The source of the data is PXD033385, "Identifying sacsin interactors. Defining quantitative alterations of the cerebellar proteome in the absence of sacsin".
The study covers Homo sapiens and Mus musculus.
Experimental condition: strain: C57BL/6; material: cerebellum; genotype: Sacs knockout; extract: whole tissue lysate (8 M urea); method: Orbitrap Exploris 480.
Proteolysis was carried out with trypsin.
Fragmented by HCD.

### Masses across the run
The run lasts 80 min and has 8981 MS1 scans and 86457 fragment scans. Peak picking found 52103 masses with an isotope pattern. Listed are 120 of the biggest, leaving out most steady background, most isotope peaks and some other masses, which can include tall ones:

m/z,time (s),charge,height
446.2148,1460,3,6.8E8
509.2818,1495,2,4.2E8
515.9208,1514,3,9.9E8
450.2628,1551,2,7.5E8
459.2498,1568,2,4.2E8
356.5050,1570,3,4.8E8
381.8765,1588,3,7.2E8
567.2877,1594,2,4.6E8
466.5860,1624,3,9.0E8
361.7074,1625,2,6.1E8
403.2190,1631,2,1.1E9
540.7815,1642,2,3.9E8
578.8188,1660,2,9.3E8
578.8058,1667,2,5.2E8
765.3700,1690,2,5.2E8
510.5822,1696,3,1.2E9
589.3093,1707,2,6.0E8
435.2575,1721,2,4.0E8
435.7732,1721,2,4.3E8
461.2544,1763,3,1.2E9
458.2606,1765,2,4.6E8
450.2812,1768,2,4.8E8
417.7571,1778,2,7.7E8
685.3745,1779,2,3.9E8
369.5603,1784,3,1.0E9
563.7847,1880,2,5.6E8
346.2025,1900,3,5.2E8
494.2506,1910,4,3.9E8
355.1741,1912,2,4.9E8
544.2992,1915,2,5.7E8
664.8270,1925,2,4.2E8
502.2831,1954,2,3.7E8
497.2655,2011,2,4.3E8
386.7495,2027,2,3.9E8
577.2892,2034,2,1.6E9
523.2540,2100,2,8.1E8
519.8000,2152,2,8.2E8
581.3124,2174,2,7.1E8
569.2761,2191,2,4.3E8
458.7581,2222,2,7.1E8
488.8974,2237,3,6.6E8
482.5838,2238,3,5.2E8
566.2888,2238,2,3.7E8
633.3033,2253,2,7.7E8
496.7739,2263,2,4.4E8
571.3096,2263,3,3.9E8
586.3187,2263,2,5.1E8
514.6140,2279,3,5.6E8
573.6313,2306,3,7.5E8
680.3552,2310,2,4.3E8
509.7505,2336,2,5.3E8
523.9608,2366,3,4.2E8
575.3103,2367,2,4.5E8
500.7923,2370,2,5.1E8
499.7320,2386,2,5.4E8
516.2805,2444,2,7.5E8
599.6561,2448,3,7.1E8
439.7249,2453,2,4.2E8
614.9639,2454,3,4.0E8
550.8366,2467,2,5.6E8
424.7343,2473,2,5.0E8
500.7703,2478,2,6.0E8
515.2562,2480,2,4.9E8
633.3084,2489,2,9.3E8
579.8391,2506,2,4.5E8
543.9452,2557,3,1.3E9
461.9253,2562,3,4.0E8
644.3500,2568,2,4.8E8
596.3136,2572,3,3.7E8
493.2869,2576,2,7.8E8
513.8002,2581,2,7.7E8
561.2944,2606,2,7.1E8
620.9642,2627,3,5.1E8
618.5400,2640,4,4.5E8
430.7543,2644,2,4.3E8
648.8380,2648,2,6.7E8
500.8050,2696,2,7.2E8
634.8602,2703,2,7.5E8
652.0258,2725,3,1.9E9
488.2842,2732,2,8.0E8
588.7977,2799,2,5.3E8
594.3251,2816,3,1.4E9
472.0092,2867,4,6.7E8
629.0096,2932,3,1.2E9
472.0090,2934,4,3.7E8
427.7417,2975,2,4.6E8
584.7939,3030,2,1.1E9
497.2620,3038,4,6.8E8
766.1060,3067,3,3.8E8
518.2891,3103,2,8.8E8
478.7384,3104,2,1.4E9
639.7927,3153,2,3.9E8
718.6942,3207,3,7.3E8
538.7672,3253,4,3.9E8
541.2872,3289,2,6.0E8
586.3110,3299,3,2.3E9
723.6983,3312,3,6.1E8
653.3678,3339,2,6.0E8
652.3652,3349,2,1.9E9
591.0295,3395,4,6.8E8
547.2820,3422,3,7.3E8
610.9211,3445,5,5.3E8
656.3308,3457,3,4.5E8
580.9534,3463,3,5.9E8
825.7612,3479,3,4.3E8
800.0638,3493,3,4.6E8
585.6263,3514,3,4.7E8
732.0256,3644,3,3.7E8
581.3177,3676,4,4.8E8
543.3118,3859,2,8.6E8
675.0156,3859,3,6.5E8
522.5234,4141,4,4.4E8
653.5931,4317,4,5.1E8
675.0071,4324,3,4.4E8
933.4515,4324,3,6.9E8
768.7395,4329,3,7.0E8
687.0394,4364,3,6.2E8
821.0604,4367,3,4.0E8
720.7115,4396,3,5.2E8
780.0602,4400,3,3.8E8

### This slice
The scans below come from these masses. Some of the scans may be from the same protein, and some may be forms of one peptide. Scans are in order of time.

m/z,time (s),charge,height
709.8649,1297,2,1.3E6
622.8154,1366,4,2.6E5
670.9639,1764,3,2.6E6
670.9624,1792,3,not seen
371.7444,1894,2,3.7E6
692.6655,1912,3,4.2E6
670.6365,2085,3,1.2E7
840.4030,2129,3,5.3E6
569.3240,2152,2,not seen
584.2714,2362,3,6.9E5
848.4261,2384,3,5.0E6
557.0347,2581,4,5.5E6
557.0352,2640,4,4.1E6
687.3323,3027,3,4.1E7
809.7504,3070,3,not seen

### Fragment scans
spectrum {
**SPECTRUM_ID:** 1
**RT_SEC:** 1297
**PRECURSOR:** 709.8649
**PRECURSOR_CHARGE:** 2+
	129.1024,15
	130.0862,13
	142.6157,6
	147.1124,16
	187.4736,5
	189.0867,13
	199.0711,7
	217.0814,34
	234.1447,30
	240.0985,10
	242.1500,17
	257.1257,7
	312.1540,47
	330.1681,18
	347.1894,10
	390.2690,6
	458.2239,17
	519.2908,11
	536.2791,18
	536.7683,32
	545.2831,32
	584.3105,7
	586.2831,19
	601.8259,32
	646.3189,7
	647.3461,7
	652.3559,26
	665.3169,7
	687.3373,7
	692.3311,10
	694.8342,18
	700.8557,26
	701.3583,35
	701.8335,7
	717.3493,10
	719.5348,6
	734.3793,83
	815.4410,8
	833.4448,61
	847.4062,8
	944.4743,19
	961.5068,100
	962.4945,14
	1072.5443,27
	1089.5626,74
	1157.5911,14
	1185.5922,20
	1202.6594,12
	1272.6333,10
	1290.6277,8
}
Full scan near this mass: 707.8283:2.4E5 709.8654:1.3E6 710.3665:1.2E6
Fragment ions:
147.1124 y(1)+
234.1447 y(2)+
519.2908 y(4)+
647.3461 y(5)+
734.3793 y(6)+
833.4448 y(7)+
961.5068 y(8)+
1089.5626 y(9)+
545.2831 y(9)++
1202.6594 y(10)+
601.8259 y(10)++
652.3559 y(11)++
217.0814 b(2)+
330.1681 b(3)+
458.2239 b(4)+
586.2831 b(5)+
1185.5922 b(10)+
1272.6333 b(11)+
129.1024 y(1)-H2O+
130.0862 y(1)-NH3+
717.3493 y(6)-NH3+
815.4410 y(7)-H2O+
944.4743 y(8)-NH3+
1072.5443 y(9)-NH3+
536.2791 y(9)-H2O++
536.7683 y(9)-NH3++
199.0711 b(2)-H2O+
312.1540 b(3)-H2O+
189.0867 a(2)+
1157.5911 a(10)+
700.8557 parent-H2O++
701.3583 parent-NH3++
242.1500 IQ internal
257.1257 QQ internal
Shortlist:
#1 DTIQQVSQRESK | 99%

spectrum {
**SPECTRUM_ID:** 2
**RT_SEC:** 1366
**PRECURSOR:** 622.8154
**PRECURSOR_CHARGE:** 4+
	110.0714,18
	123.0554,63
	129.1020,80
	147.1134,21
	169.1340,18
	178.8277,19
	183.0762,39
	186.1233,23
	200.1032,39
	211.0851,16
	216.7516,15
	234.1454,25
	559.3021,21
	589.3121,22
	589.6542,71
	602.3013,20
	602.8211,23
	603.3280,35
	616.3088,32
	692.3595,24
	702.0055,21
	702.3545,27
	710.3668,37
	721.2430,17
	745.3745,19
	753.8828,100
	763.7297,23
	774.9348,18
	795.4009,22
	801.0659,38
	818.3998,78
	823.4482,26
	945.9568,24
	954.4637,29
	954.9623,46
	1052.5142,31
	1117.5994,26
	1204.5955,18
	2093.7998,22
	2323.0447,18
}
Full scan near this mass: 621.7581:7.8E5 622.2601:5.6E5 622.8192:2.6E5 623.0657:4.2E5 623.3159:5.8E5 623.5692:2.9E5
Fragment ions:
147.1134 y(1)+
234.1454 y(2)+
1117.5994 y(9)+
559.3021 y(9)++
602.8211 y(10)++
710.3668 y(12)++
753.8828 y(13)++
818.3998 y(14)++
954.4637 y(17)++
1052.5142 y(19)++
702.0055 y(19)+++
763.7297 y(21)+++
200.1032 b(2)+
129.1020 y(1)-H2O+
745.3745 y(13)-NH3++
945.9568 y(17)-NH3++
183.0762 b(2)-NH3+
186.1233 GK internal
954.9623 y(17)++ iso1
Shortlist:
#1 AQGKPVSGQESSQSPYERQPLSK | 90%

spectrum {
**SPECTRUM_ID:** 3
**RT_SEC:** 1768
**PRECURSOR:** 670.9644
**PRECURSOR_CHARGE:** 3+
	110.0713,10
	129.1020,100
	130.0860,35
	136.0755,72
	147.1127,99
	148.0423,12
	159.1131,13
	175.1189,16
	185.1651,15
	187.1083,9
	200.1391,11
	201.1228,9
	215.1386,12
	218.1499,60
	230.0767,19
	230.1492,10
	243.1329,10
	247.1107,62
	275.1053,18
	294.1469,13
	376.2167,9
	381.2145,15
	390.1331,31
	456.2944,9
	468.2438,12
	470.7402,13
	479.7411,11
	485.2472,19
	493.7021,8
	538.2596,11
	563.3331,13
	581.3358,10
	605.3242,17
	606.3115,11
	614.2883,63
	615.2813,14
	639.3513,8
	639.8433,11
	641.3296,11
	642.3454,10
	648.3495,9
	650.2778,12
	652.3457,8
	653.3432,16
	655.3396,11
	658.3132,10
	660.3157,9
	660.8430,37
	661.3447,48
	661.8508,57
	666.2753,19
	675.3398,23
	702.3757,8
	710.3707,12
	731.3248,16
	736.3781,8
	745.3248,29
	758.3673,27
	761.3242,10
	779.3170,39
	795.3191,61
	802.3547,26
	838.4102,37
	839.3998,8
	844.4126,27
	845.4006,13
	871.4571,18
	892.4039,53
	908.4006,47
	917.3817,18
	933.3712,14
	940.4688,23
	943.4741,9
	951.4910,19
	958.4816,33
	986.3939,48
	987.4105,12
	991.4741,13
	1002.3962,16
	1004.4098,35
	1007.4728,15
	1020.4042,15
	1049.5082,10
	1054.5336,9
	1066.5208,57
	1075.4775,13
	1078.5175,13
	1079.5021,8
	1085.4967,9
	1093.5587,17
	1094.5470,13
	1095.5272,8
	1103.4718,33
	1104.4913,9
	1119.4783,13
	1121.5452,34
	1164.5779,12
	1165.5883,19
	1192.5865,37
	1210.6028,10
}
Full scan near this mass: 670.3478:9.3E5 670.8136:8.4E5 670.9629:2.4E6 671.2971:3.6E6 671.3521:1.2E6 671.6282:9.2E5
Fragment ions:
147.1127 y(1)+
294.1469 y(2)+
666.2753 y(5)+
795.3191 y(6)+
908.4006 y(7)+
1007.4728 y(8)+
485.2472 b(4)+
614.2883 b(5)+
745.3248 b(6)+
802.3547 b(7)+
917.3817 b(8)+
1004.4098 b(9)+
1103.4718 b(10)+
129.1020 y(1)-H2O+
130.0860 y(1)-NH3+
230.1492 y(2)-CH4SO+
731.3248 y(6)-CH4SO+
943.4741 y(8)-CH4SO+
986.3939 b(9)-H2O+
493.7021 b(9)-H2O++
1075.4775 a(10)+
Shortlist:
#1 NRDVEMGN(deam)SVIEENEM(ox)K | 98%

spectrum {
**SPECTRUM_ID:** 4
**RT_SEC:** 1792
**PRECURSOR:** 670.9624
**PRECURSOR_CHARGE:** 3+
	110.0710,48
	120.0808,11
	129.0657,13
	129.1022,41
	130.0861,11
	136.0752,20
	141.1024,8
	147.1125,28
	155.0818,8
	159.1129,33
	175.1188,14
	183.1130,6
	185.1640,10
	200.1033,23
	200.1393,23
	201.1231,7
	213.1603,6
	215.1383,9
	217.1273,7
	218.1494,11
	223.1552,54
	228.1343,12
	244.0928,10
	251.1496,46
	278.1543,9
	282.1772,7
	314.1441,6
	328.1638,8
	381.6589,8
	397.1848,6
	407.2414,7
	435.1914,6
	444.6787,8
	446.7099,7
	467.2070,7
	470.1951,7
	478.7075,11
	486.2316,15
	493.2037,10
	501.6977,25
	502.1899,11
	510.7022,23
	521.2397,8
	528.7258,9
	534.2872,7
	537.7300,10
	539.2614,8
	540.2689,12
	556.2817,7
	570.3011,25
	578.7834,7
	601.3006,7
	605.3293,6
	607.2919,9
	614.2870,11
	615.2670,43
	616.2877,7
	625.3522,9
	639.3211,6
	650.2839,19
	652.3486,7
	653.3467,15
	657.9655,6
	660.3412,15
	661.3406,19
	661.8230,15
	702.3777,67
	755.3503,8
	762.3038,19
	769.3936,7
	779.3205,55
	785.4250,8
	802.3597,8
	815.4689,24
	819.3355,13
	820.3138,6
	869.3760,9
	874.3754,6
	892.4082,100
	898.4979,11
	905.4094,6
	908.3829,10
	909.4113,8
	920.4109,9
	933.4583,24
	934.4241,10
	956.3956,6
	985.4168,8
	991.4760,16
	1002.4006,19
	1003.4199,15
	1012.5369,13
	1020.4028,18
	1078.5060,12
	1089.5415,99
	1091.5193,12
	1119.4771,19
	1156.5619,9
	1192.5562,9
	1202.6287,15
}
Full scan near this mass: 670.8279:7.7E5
Fragment ions:
147.1125 y(1)+
278.1543 y(2)+
521.2397 y(4)+
650.2839 y(5)+
779.3205 y(6)+
892.4082 y(7)+
446.7099 y(7)++
991.4760 y(8)+
1078.5060 y(9)+
1192.5562 y(10)+
486.2316 b(4)+
615.2670 b(5)+
762.3038 b(6)+
381.6589 b(6)++
819.3355 b(7)+
1020.4028 b(9)+
510.7022 b(9)++
1119.4771 b(10)+
129.1022 y(1)-H2O+
130.0861 y(1)-NH3+
616.2877 y(11)-H2O++
869.3760 b(8)-CH4SO+
1002.4006 b(9)-H2O+
501.6977 b(9)-H2O++
502.1899 b(9)-NH3++
Shortlist:
#1 N(deam)RDVEM(ox)GNSVIEENEMK | 98%

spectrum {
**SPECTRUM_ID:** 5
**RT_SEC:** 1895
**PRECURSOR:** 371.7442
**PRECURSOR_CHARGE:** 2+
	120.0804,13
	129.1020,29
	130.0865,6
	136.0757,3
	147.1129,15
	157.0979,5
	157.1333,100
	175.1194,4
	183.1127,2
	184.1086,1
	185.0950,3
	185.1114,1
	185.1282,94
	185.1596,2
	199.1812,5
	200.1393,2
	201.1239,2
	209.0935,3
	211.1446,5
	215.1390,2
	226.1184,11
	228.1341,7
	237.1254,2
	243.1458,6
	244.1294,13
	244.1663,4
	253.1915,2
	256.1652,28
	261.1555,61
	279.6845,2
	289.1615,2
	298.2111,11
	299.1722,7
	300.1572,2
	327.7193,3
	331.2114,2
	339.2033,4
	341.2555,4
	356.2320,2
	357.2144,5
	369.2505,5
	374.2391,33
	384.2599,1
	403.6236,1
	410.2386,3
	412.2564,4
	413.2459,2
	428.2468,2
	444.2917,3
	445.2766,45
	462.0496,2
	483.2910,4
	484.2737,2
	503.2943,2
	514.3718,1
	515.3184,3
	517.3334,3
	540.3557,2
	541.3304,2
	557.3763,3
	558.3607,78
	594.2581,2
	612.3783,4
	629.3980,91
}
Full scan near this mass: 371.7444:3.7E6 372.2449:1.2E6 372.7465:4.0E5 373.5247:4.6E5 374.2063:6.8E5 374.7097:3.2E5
Fragment ions:
147.1129 y(1)+
261.1555 y(2)+
374.2391 y(3)+
445.2766 y(4)+
558.3607 y(5)+
279.6845 y(5)++
629.3980 y(6)+
185.1282 b(2)+
298.2111 b(3)+
369.2505 b(4)+
129.1020 y(1)-H2O+
130.0865 y(1)-NH3+
243.1458 y(2)-H2O+
244.1294 y(2)-NH3+
356.2320 y(3)-H2O+
357.2144 y(3)-NH3+
428.2468 y(4)-NH3+
541.3304 y(5)-NH3+
157.1333 a(2)+
341.2555 a(4)+
200.1393 LN-CO internal
228.1341 LN internal
256.1652 ALA internal
299.1722 ALN internal
412.2564 LALN internal
Shortlist:
#1 IALALNK | 70%
#2 LALALNK | 25%
Leucine and isoleucine cannot be told apart here.

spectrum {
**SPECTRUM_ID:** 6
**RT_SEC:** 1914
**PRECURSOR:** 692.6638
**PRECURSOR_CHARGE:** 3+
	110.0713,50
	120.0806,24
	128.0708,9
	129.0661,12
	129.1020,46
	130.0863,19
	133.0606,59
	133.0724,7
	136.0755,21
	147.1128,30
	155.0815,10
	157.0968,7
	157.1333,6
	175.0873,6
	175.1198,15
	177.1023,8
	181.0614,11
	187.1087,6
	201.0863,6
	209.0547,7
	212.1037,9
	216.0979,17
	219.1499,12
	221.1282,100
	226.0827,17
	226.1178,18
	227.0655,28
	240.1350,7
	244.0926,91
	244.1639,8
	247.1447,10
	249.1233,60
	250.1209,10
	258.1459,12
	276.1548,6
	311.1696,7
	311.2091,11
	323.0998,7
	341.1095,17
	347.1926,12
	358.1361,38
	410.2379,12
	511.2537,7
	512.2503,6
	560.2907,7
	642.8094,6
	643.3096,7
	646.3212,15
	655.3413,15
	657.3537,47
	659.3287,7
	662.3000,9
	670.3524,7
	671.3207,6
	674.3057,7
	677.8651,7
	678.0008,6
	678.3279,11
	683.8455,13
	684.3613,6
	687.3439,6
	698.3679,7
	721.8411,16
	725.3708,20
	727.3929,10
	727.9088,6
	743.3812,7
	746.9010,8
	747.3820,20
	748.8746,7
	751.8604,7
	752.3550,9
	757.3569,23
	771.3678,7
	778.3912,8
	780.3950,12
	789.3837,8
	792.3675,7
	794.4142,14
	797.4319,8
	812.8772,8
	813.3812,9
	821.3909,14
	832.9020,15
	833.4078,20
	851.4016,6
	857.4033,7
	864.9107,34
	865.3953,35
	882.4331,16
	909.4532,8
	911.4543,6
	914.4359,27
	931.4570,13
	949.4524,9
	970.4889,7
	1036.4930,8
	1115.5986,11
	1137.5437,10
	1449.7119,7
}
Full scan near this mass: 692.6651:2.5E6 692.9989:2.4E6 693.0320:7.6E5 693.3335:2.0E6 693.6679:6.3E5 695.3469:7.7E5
Fragment ions:
147.1128 y(1)+
780.3950 y(6)+
642.8094 y(10)++
678.3279 y(11)++
721.8411 y(12)++
757.3569 y(13)++
821.3909 y(14)++
864.9107 y(15)++
914.4359 y(16)++
249.1233 b(2)+
129.1020 y(1)-H2O+
130.0863 y(1)-NH3+
646.3212 y(11)-CH4SO++
1449.7119 y(13)-CH4SO+
789.3837 y(14)-CH4SO++
812.8772 y(14)-NH3++
832.9020 y(15)-CH4SO++
882.4331 y(16)-CH4SO++
221.1282 a(2)+
120.0806 imm. F
136.0755 imm. Y
643.3096 y(10)++ iso1
813.3812 y(14)-NH3++ iso1
833.4078 y(15)-CH4SO++ iso1
Shortlist:
#1 TFVSQASATM(ox)QQYAQRDK | 99%

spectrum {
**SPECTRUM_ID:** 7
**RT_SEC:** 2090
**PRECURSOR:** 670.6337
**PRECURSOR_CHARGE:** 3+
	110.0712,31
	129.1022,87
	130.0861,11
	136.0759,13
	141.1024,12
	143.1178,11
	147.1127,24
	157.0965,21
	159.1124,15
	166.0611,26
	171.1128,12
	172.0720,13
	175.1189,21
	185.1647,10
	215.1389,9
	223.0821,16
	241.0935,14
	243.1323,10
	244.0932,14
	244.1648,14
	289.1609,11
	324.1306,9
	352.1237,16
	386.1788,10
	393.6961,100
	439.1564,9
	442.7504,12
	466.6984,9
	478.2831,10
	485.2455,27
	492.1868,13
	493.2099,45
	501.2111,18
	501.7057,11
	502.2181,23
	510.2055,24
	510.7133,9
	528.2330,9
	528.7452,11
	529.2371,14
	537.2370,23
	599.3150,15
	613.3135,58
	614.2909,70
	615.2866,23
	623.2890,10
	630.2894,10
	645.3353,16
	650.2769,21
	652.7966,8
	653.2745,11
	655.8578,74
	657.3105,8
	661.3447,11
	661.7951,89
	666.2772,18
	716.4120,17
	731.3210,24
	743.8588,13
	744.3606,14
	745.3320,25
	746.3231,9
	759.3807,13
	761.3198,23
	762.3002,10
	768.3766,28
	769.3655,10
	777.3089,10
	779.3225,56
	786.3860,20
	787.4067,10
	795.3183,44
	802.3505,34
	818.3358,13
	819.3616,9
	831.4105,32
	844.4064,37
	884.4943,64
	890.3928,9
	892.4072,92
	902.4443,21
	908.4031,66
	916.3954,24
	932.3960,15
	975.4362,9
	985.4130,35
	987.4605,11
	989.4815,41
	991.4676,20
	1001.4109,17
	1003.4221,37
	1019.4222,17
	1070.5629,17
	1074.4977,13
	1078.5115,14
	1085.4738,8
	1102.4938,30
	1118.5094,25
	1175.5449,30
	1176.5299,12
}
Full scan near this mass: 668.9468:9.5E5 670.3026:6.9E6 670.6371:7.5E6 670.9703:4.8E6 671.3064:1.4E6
Relative to scan 4, the neutral mass is about 0.99 Da lighter. The peaks in common include scan 4's y(1)+. Moved by the same mass: that scan's b(4)+ to 485.2455, b(5)+ to 614.2909.
Fragment ions:
147.1127 y(1)+
537.2370 y(4)+
666.2772 y(5)+
795.3183 y(6)+
908.4031 y(7)+
386.1788 b(3)+
485.2455 b(4)+
614.2909 b(5)+
745.3320 b(6)+
802.3505 b(7)+
916.3954 b(8)+
1003.4221 b(9)+
502.2181 b(9)++
1102.4938 b(10)+
932.3960 b(16)++
129.1022 y(1)-H2O+
130.0861 y(1)-NH3+
731.3210 y(6)-CH4SO+
777.3089 y(6)-H2O+
844.4064 y(7)-CH4SO+
890.3928 y(7)-H2O+
985.4130 b(9)-H2O+
493.2099 b(9)-H2O++
1085.4738 b(10)-NH3+
975.4362 a(9)+
1074.4977 a(10)+
Shortlist:
#1 NRDVEMGNSVIEENEM(ox)K | 99%

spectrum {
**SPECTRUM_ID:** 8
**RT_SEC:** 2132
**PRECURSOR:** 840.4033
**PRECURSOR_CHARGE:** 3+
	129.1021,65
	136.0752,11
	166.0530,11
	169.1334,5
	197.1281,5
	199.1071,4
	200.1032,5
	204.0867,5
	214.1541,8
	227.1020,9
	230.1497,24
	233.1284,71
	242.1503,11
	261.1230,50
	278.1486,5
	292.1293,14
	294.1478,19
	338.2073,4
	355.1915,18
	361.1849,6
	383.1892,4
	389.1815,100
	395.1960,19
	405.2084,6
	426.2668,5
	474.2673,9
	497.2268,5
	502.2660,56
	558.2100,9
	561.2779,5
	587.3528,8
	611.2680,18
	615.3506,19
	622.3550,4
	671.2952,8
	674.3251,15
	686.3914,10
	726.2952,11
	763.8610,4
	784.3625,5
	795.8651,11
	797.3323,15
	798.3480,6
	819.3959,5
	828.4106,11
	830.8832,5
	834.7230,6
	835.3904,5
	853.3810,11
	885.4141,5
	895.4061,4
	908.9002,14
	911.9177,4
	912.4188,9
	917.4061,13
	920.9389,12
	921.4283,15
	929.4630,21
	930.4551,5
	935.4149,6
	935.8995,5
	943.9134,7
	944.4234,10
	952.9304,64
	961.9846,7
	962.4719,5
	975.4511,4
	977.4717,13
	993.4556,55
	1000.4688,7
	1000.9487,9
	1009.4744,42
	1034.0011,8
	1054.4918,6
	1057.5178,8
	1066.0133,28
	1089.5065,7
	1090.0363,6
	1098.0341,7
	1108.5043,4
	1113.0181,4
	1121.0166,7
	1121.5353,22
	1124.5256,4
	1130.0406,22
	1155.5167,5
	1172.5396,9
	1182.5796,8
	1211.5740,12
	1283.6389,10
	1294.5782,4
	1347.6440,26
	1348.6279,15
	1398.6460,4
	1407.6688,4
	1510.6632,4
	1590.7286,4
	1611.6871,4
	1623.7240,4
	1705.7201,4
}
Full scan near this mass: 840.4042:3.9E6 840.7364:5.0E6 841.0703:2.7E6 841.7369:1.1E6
Fragment ions:
166.0530 y(1)+
294.1478 y(2)+
395.1960 y(3)+
611.2680 y(5)+
726.2952 y(6)+
797.3323 y(7)+
993.4556 y(9)+
497.2268 y(9)++
561.2779 y(10)++
1347.6440 y(12)+
674.3251 y(12)++
1590.7286 y(14)+
795.8651 y(14)++
853.3810 y(15)++
917.4061 y(16)++
952.9304 y(17)++
1009.4744 y(18)++
1066.0133 y(19)++
1130.0406 y(20)++
1211.5740 y(21)++
261.1230 b(2)+
389.1815 b(3)+
502.2660 b(4)+
615.3506 b(5)+
686.3914 b(6)+
929.4630 b(8)+
1398.6460 b(12)+
230.1497 y(2)-CH4SO+
975.4511 y(9)-H2O+
1283.6389 y(12)-CH4SO+
885.4141 y(16)-CH4SO++
908.9002 y(16)-NH3++
944.4234 y(17)-NH3++
977.4717 y(18)-CH4SO++
1000.4688 y(18)-H2O++
1000.9487 y(18)-NH3++
1054.4918 b(19)-NH3++
233.1284 a(2)+
361.1849 a(3)+
474.2673 a(4)+
587.3528 a(5)+
834.7230 parent-NH3+++
169.1334 PV-CO internal
197.1281 PV internal
199.1071 EP-CO internal
200.1032 AQ internal
214.1541 QL-CO internal
227.1020 EP internal
242.1503 QL internal
292.1293 YQ internal
383.1892 PVAD internal
426.2668 QLIA internal
622.3550 PEKPVA internal
136.0752 imm. Y
Shortlist:
#1 PYQLIAQDNEPEKPVADSETKM(ox) | 99%

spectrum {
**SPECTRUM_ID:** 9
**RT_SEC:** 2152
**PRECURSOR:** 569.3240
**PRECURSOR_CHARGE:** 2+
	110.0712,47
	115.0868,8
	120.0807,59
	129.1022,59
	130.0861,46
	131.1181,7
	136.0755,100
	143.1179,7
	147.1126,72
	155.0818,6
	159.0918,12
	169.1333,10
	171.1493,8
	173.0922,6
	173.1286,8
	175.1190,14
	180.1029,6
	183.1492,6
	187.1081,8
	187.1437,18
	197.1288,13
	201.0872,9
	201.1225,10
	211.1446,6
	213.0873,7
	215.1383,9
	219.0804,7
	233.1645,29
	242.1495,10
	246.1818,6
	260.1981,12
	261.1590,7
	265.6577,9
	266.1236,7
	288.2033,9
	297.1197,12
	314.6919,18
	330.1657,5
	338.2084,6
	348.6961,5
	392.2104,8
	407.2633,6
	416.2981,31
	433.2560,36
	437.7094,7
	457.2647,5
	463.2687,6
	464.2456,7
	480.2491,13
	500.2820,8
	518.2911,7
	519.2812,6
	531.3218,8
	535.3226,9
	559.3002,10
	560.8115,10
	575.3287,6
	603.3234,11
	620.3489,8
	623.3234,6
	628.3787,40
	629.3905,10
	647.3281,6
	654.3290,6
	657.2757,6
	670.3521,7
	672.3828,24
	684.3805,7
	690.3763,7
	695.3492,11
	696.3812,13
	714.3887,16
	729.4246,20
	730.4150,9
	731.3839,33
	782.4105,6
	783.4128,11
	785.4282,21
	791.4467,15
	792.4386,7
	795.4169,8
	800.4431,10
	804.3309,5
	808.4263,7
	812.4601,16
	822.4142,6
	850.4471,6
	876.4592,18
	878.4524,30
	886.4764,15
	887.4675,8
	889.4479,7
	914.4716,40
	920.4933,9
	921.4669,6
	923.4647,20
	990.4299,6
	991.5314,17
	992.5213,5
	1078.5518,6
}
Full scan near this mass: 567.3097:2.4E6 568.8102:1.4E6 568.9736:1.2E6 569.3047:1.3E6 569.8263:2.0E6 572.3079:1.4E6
Fragment ions:
147.1126 y(1)+
260.1981 y(2)+
407.2633 y(3)+
535.3226 y(4)+
672.3828 y(5)+
800.4431 y(6)+
457.2647 y(7)++
338.2084 b(3)+
603.3234 b(5)+
731.3839 b(6)+
878.4524 b(7)+
991.5314 b(8)+
129.1022 y(1)-H2O+
130.0861 y(1)-NH3+
518.2911 y(4)-NH3+
783.4128 y(6)-NH3+
392.2104 y(6)-NH3++
197.1288 a(2)+
575.3287 a(5)+
560.8115 parent-NH3++
110.0712 imm. H
120.0807 imm. F
Shortlist:
#1 (pyro)-ELLQHQFLK | 65%

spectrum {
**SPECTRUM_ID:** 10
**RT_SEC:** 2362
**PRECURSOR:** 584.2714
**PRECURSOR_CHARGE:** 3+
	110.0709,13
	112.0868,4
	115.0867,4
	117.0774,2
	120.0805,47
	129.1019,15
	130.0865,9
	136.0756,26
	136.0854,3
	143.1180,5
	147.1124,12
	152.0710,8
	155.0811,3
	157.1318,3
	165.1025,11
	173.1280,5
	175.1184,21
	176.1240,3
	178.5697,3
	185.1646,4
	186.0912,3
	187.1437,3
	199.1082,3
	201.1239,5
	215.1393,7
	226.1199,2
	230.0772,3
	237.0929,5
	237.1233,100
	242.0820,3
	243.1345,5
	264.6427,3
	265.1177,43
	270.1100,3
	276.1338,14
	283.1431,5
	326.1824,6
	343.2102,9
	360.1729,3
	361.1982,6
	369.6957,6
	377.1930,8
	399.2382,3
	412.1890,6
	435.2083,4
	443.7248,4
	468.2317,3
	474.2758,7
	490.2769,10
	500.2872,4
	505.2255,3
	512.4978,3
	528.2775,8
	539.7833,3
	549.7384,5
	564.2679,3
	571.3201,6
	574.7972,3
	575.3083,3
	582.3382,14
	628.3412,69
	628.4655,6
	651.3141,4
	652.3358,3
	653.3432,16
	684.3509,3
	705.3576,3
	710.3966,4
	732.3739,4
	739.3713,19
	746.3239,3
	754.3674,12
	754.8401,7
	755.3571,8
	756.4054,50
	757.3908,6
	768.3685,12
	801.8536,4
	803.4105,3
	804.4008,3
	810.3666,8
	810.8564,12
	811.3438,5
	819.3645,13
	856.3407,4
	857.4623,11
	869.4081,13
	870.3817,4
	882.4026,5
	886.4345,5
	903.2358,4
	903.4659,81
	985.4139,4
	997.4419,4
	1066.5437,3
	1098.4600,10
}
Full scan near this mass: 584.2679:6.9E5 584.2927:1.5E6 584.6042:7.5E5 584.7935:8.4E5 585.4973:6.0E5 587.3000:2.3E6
Fragment ions:
175.1184 y(1)+
377.1930 y(2)+
490.2769 y(3)+
653.3432 y(4)+
768.3685 y(5)+
882.4026 y(6)+
997.4419 y(7)+
754.8401 y(11)++
819.3645 y(12)++
243.1345 b(2)+
399.2382 b(3)+
528.2775 b(4)+
264.6427 b(4)++
754.3674 b(6)+
869.4081 b(7)+
435.2083 b(7)++
1098.4600 b(9)+
549.7384 b(9)++
360.1729 y(2)-NH3+
746.3239 y(11)-NH3++
810.3666 y(12)-H2O++
810.8564 y(12)-NH3++
215.1393 a(2)+
112.0868 imm. R-NH3
136.0756 imm. Y
176.1240 y(1)+ iso1
Shortlist:
#1 IEREPEDNDYLW(ox)R | 75%

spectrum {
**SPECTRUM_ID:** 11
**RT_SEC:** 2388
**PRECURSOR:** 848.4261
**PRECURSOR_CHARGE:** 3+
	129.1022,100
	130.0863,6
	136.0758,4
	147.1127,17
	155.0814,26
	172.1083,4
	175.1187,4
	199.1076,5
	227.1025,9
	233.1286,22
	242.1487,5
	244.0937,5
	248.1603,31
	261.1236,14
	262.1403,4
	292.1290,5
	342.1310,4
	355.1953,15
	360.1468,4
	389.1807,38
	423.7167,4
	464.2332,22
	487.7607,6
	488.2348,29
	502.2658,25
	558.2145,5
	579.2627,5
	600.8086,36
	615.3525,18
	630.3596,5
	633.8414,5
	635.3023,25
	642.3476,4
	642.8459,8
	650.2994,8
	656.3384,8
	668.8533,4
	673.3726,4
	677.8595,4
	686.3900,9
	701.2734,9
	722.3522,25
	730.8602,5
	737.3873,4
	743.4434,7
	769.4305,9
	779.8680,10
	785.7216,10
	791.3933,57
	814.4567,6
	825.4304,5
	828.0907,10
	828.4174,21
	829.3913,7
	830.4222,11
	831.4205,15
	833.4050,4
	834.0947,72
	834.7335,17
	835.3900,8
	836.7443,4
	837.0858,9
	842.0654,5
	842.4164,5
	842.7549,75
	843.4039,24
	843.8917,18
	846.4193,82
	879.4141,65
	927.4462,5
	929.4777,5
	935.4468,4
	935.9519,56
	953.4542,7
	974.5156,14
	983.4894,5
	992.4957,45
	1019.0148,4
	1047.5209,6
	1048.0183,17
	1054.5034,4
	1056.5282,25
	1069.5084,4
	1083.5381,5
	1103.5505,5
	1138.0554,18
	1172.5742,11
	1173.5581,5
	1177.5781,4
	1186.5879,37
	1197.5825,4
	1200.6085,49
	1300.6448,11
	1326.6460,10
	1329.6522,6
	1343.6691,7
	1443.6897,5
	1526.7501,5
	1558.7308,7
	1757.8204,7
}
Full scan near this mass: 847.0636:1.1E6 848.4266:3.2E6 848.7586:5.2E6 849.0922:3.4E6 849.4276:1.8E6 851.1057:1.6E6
Fragment ions:
147.1127 y(1)+
248.1603 y(2)+
464.2332 y(4)+
579.2627 y(5)+
650.2994 y(6)+
846.4193 y(8)+
423.7167 y(8)++
974.5156 y(9)+
487.7607 y(9)++
1103.5505 y(10)+
1200.6085 y(11)+
600.8086 y(11)++
1329.6522 y(12)+
1443.6897 y(13)+
722.3522 y(13)++
1558.7308 y(14)+
779.8680 y(14)++
843.8917 y(15)++
1757.8204 y(16)+
879.4141 y(16)++
935.9519 y(17)++
992.4957 y(18)++
1056.5282 y(19)++
1138.0554 y(20)++
1186.5879 y(21)++
791.3933 y(21)+++
172.1083 b(1)+
673.3726 b(5)+
1343.6691 b(11)+
129.1022 y(1)-H2O+
130.0863 y(1)-NH3+
828.4174 y(8)-H2O+
829.3913 y(8)-NH3+
835.3900 y(15)-NH3++
927.4462 y(17)-NH3++
983.4894 y(18)-H2O++
1047.5209 y(19)-H2O++
1048.0183 y(19)-NH3++
1177.5781 y(21)-H2O++
656.3384 b(5)-NH3+
769.4305 b(6)-NH3+
1083.5381 b(9)-NH3+
1197.5825 b(10)-NH3+
1326.6460 b(11)-NH3+
842.4164 parent-H2O+++
842.7549 parent-NH3+++
199.1076 EP-CO internal
227.1025 EP internal
233.1286 PY-CO internal
242.1487 QL internal
244.0937 QD internal
261.1236 PY internal
292.1290 YQ internal
355.1953 PEK internal
389.1807 PYQ internal
502.2658 PYQL internal
615.3525 PYQLI internal
686.3900 PYQLIA internal
136.0758 imm. Y
Shortlist:
#1 (carb)-KPYQLIAQDNEPEKPVADSETK | 90%

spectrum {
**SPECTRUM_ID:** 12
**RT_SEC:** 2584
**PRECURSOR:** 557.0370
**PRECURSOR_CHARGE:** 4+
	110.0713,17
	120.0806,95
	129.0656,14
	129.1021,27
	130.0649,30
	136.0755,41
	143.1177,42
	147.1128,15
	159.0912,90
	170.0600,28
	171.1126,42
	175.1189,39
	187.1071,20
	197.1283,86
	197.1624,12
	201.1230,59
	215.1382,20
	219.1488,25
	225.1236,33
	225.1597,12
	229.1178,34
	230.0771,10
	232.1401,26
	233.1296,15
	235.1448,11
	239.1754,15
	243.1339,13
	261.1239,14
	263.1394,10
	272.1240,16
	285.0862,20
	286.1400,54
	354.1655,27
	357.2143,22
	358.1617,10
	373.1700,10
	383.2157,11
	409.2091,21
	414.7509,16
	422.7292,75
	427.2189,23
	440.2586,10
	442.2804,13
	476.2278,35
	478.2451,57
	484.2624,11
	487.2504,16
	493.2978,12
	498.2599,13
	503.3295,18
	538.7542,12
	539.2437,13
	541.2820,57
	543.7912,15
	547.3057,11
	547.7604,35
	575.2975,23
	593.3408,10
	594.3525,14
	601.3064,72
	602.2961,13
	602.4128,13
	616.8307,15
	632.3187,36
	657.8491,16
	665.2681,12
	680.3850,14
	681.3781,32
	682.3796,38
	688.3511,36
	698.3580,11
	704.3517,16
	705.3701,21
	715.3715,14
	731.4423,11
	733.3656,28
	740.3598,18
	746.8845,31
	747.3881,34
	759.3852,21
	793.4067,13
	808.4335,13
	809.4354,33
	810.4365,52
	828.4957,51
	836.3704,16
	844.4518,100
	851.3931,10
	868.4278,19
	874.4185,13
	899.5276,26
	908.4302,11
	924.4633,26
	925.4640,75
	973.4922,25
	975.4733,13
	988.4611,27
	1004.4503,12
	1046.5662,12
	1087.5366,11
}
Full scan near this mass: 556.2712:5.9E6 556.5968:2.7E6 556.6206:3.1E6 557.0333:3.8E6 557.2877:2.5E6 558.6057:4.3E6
Fragment ions:
147.1128 y(1)+
503.3295 y(4)+
731.4423 y(6)+
828.4957 y(7)+
414.7509 y(7)++
899.5276 y(8)+
1046.5662 y(9)+
616.8307 y(10)++
698.3580 y(11)++
746.8845 y(12)++
498.2599 y(12)+++
476.2278 b(4)+
575.2975 b(5)+
632.3187 b(6)+
733.3656 b(7)+
129.1021 y(1)-H2O+
975.4733 b(9)-H2O+
547.3057 a(5)+
705.3701 a(7)+
136.0755 imm. Y
159.0912 imm. W
747.3881 y(12)++ iso1
Shortlist:
#1 RSTMVGTPYWM(ox)APEVVTRK | 99%

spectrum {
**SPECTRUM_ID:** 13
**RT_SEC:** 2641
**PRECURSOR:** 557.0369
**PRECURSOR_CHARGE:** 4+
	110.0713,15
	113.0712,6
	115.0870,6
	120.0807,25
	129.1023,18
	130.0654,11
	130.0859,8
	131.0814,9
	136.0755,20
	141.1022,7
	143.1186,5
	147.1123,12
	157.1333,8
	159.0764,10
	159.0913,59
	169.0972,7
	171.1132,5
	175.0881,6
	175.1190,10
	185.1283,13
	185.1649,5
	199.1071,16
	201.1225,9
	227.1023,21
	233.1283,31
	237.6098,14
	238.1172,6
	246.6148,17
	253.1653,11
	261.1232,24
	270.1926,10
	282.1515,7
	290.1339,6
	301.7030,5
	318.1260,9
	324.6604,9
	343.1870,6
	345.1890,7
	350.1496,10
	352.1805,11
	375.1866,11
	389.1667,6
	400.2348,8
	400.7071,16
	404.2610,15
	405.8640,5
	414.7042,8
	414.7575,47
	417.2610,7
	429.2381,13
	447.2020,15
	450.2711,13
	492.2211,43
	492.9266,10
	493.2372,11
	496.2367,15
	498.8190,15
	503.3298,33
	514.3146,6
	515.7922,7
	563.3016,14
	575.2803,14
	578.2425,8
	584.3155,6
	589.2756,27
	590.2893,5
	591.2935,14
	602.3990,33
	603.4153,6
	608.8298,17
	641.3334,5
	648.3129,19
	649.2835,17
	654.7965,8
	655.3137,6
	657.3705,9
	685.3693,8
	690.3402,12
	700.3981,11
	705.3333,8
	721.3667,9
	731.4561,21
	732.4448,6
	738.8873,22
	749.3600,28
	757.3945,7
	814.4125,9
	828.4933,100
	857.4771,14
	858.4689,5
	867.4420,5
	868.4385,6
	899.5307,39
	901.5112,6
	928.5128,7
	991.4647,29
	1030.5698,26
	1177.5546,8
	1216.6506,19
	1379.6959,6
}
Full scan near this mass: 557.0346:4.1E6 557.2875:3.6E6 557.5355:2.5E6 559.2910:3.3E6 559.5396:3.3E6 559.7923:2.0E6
The same precursor as scan 12. A modification may sit on another residue here, which would move the fragments between the two sites. Shared peaks include that scan's y(1)+, y(4)+, y(7)+ and y(8)+.
Fragment ions:
147.1123 y(1)+
404.2610 y(3)+
503.3298 y(4)+
602.3990 y(5)+
301.7030 y(5)++
828.4933 y(7)+
899.5307 y(8)+
450.2711 y(8)++
1030.5698 y(9)+
515.7922 y(9)++
1216.6506 y(10)+
608.8298 y(10)++
738.8873 y(12)++
492.9266 y(12)+++
690.3402 y(18)+++
345.1890 b(3)+
492.2211 b(4)+
246.6148 b(4)++
591.2935 b(5)+
648.3129 b(6)+
324.6604 b(6)++
749.3600 b(7)+
375.1866 b(7)++
129.1023 y(1)-H2O+
130.0859 y(1)-NH3+
237.6098 b(4)-H2O++
584.3155 b(6)-CH4SO+
414.7042 b(8)-H2O++
991.4647 b(9)-H2O+
496.2367 b(9)-H2O++
1177.5546 b(10)-H2O+
589.2756 b(10)-H2O++
654.7965 b(11)-H2O++
721.3667 a(7)+
131.0814 GT-CO internal
141.1022 AP-CO internal
159.0764 GT internal
169.0972 AP internal
171.1132 TP-CO internal
199.1071 TP internal
201.1225 VT internal
227.1023 PE internal
233.1283 PY-CO internal
261.1232 PY internal
290.1339 WM-CO internal
318.1260 WM internal
350.1496 YW internal
389.1667 WMA internal
447.2020 PYW internal
578.2425 PYWM internal
649.2835 PYWMA internal
136.0755 imm. Y
159.0913 imm. W
Shortlist:
#1 RSTM(ox)VGTPYWMAPEVVTRK | 99%

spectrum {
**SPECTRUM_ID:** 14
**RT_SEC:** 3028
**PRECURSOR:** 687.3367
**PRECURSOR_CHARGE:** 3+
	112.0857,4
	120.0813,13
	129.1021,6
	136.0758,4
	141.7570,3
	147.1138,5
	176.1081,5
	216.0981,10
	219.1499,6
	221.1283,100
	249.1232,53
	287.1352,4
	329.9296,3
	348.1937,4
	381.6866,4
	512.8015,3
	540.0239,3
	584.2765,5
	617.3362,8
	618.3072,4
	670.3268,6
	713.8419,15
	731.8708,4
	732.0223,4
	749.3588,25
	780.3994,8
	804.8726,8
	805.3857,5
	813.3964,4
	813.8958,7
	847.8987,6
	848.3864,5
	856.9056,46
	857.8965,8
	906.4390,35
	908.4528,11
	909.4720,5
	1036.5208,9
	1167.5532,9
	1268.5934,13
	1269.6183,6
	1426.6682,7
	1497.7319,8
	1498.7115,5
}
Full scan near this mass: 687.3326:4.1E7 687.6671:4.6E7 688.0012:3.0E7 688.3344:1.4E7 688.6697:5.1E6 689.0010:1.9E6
Relative to scan 6, the neutral mass is about 15.98 Da lighter. Shared peaks include scan 6's b(2)+, y(1)+ and y(6)+. Moved by the same mass, divided by the ion's charge: that scan's y(11)++ to 670.3268, y(12)++ to 713.8419, y(13)++ to 749.3588, y(14)++ to 813.3964, y(15)++ to 856.9056.
Fragment ions:
147.1138 y(1)+
617.3362 y(5)+
780.3994 y(6)+
908.4528 y(7)+
1036.5208 y(8)+
1167.5532 y(9)+
584.2765 y(9)++
1268.5934 y(10)+
670.3268 y(11)++
1426.6682 y(12)+
713.8419 y(12)++
1497.7319 y(13)+
749.3588 y(13)++
813.3964 y(14)++
856.9056 y(15)++
906.4390 y(16)++
249.1232 b(2)+
348.1937 b(3)+
129.1021 y(1)-H2O+
804.8726 y(14)-NH3++
847.8987 y(15)-H2O++
848.3864 y(15)-NH3++
221.1283 a(2)+
216.0981 SQ internal
287.1352 SQA internal
112.0857 imm. R-NH3
120.0813 imm. F
136.0758 imm. Y
813.8958 y(14)++ iso1
Shortlist:
#1 TFVSQASATMQQYAQRDK | 90%

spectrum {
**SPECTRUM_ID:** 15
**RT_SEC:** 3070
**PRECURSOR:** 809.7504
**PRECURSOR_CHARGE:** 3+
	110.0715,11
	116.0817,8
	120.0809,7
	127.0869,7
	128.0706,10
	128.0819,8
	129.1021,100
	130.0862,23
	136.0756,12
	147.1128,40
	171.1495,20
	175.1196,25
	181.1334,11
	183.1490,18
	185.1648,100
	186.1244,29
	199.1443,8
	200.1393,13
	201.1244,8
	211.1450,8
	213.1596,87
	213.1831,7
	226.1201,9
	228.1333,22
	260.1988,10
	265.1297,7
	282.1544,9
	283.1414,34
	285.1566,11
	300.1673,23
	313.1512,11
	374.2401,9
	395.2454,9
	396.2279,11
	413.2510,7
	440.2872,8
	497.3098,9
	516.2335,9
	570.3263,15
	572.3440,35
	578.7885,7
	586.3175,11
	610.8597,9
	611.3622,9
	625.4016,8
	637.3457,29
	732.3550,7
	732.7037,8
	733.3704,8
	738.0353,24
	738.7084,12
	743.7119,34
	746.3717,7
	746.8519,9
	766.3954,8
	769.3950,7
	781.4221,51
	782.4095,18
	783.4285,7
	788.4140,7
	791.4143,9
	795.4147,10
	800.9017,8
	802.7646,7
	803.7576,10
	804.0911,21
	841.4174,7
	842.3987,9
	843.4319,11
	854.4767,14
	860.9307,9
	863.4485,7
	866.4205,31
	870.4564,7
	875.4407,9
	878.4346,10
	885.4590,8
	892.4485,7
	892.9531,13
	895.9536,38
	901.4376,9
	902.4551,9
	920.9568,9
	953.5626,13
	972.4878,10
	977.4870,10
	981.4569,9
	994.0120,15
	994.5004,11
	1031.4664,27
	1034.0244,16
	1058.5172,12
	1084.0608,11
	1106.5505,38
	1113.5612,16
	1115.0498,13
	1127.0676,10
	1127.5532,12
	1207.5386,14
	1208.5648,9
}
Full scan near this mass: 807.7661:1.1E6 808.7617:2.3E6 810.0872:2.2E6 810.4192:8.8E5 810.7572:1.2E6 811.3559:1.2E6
Fragment ions:
175.1196 y(1)+
637.3457 y(4)+
866.4205 y(6)+
1207.5386 y(9)+
746.8519 y(11)++
1115.0498 y(17)++
743.7119 y(17)+++
199.1443 b(2)+
610.8597 b(10)++
781.4221 b(13)++
895.9536 b(15)++
977.4870 b(16)++
1034.0244 b(17)++
1127.0676 b(18)++
1106.5505 y(17)-NH3++
181.1334 b(2)-H2O+
171.1495 a(2)+
803.7576 parent-H2O+++
136.0756 imm. Y
611.3622 b(10)++ iso1
804.0911 parent-H2O+++ iso1
Shortlist:
#1 VVPQIRIEREPEDNDYLWR | 99%

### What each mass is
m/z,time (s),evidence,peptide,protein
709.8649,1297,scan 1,DTIQQVSQRESK,Oxr1
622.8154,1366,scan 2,AQGKPVSGQESSQSPYERQPLSK,Sec31a
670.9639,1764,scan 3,NRDVEMGN(deam)SVIEENEM(ox)K,Slc1a3
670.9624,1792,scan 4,N(deam)RDVEM(ox)GNSVIEENEMK,Slc1a3
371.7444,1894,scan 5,IALALNK (I or L uncertain),Sec31a (or a close relative)
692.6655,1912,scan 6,TFVSQASATM(ox)QQYAQRDK,Oxr1
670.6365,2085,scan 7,NRDVEMGNSVIEENEM(ox)K,Slc1a3
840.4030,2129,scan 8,PYQLIAQDNEPEKPVADSETKM(ox),Slc1a3
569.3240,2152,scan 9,(pyro)-ELLQHQFLK (uncertain),"Pak1, if the peptide is right"
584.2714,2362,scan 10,IEREPEDNDYLW(ox)R (uncertain),"Slc4a4, if the peptide is right"
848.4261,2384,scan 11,(carb)-KPYQLIAQDNEPEKPVADSETK,Slc1a3
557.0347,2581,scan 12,RSTMVGTPYWM(ox)APEVVTRK,Pak1 (or a close relative)
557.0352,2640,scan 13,RSTM(ox)VGTPYWMAPEVVTRK,Pak1 (or a close relative)
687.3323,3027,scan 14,TFVSQASATMQQYAQRDK,Oxr1
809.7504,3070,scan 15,VVPQIRIEREPEDNDYLWR,Slc4a4

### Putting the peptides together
- Scans 1, 6 and 14: 2 peptides of Oxidation resistance protein 1 (Oxr1, Q4KMM3). These scans cover residues 512-523 and 562-579 of its 866 residues.
- Scans 2 and 5: 2 peptides of Protein transport protein Sec31A (Sec31a, Q3UPL0). These scans cover residues 503-509 and 788-810 of its 1230 residues. 1 of the peptides could also come from a close relative.
- Scans 3, 4, 7, 8 and 11: 3 peptides of Excitatory amino acid transporter 1 (Slc1a3, P56564). These scans cover residues 504-543 of its 543 residues.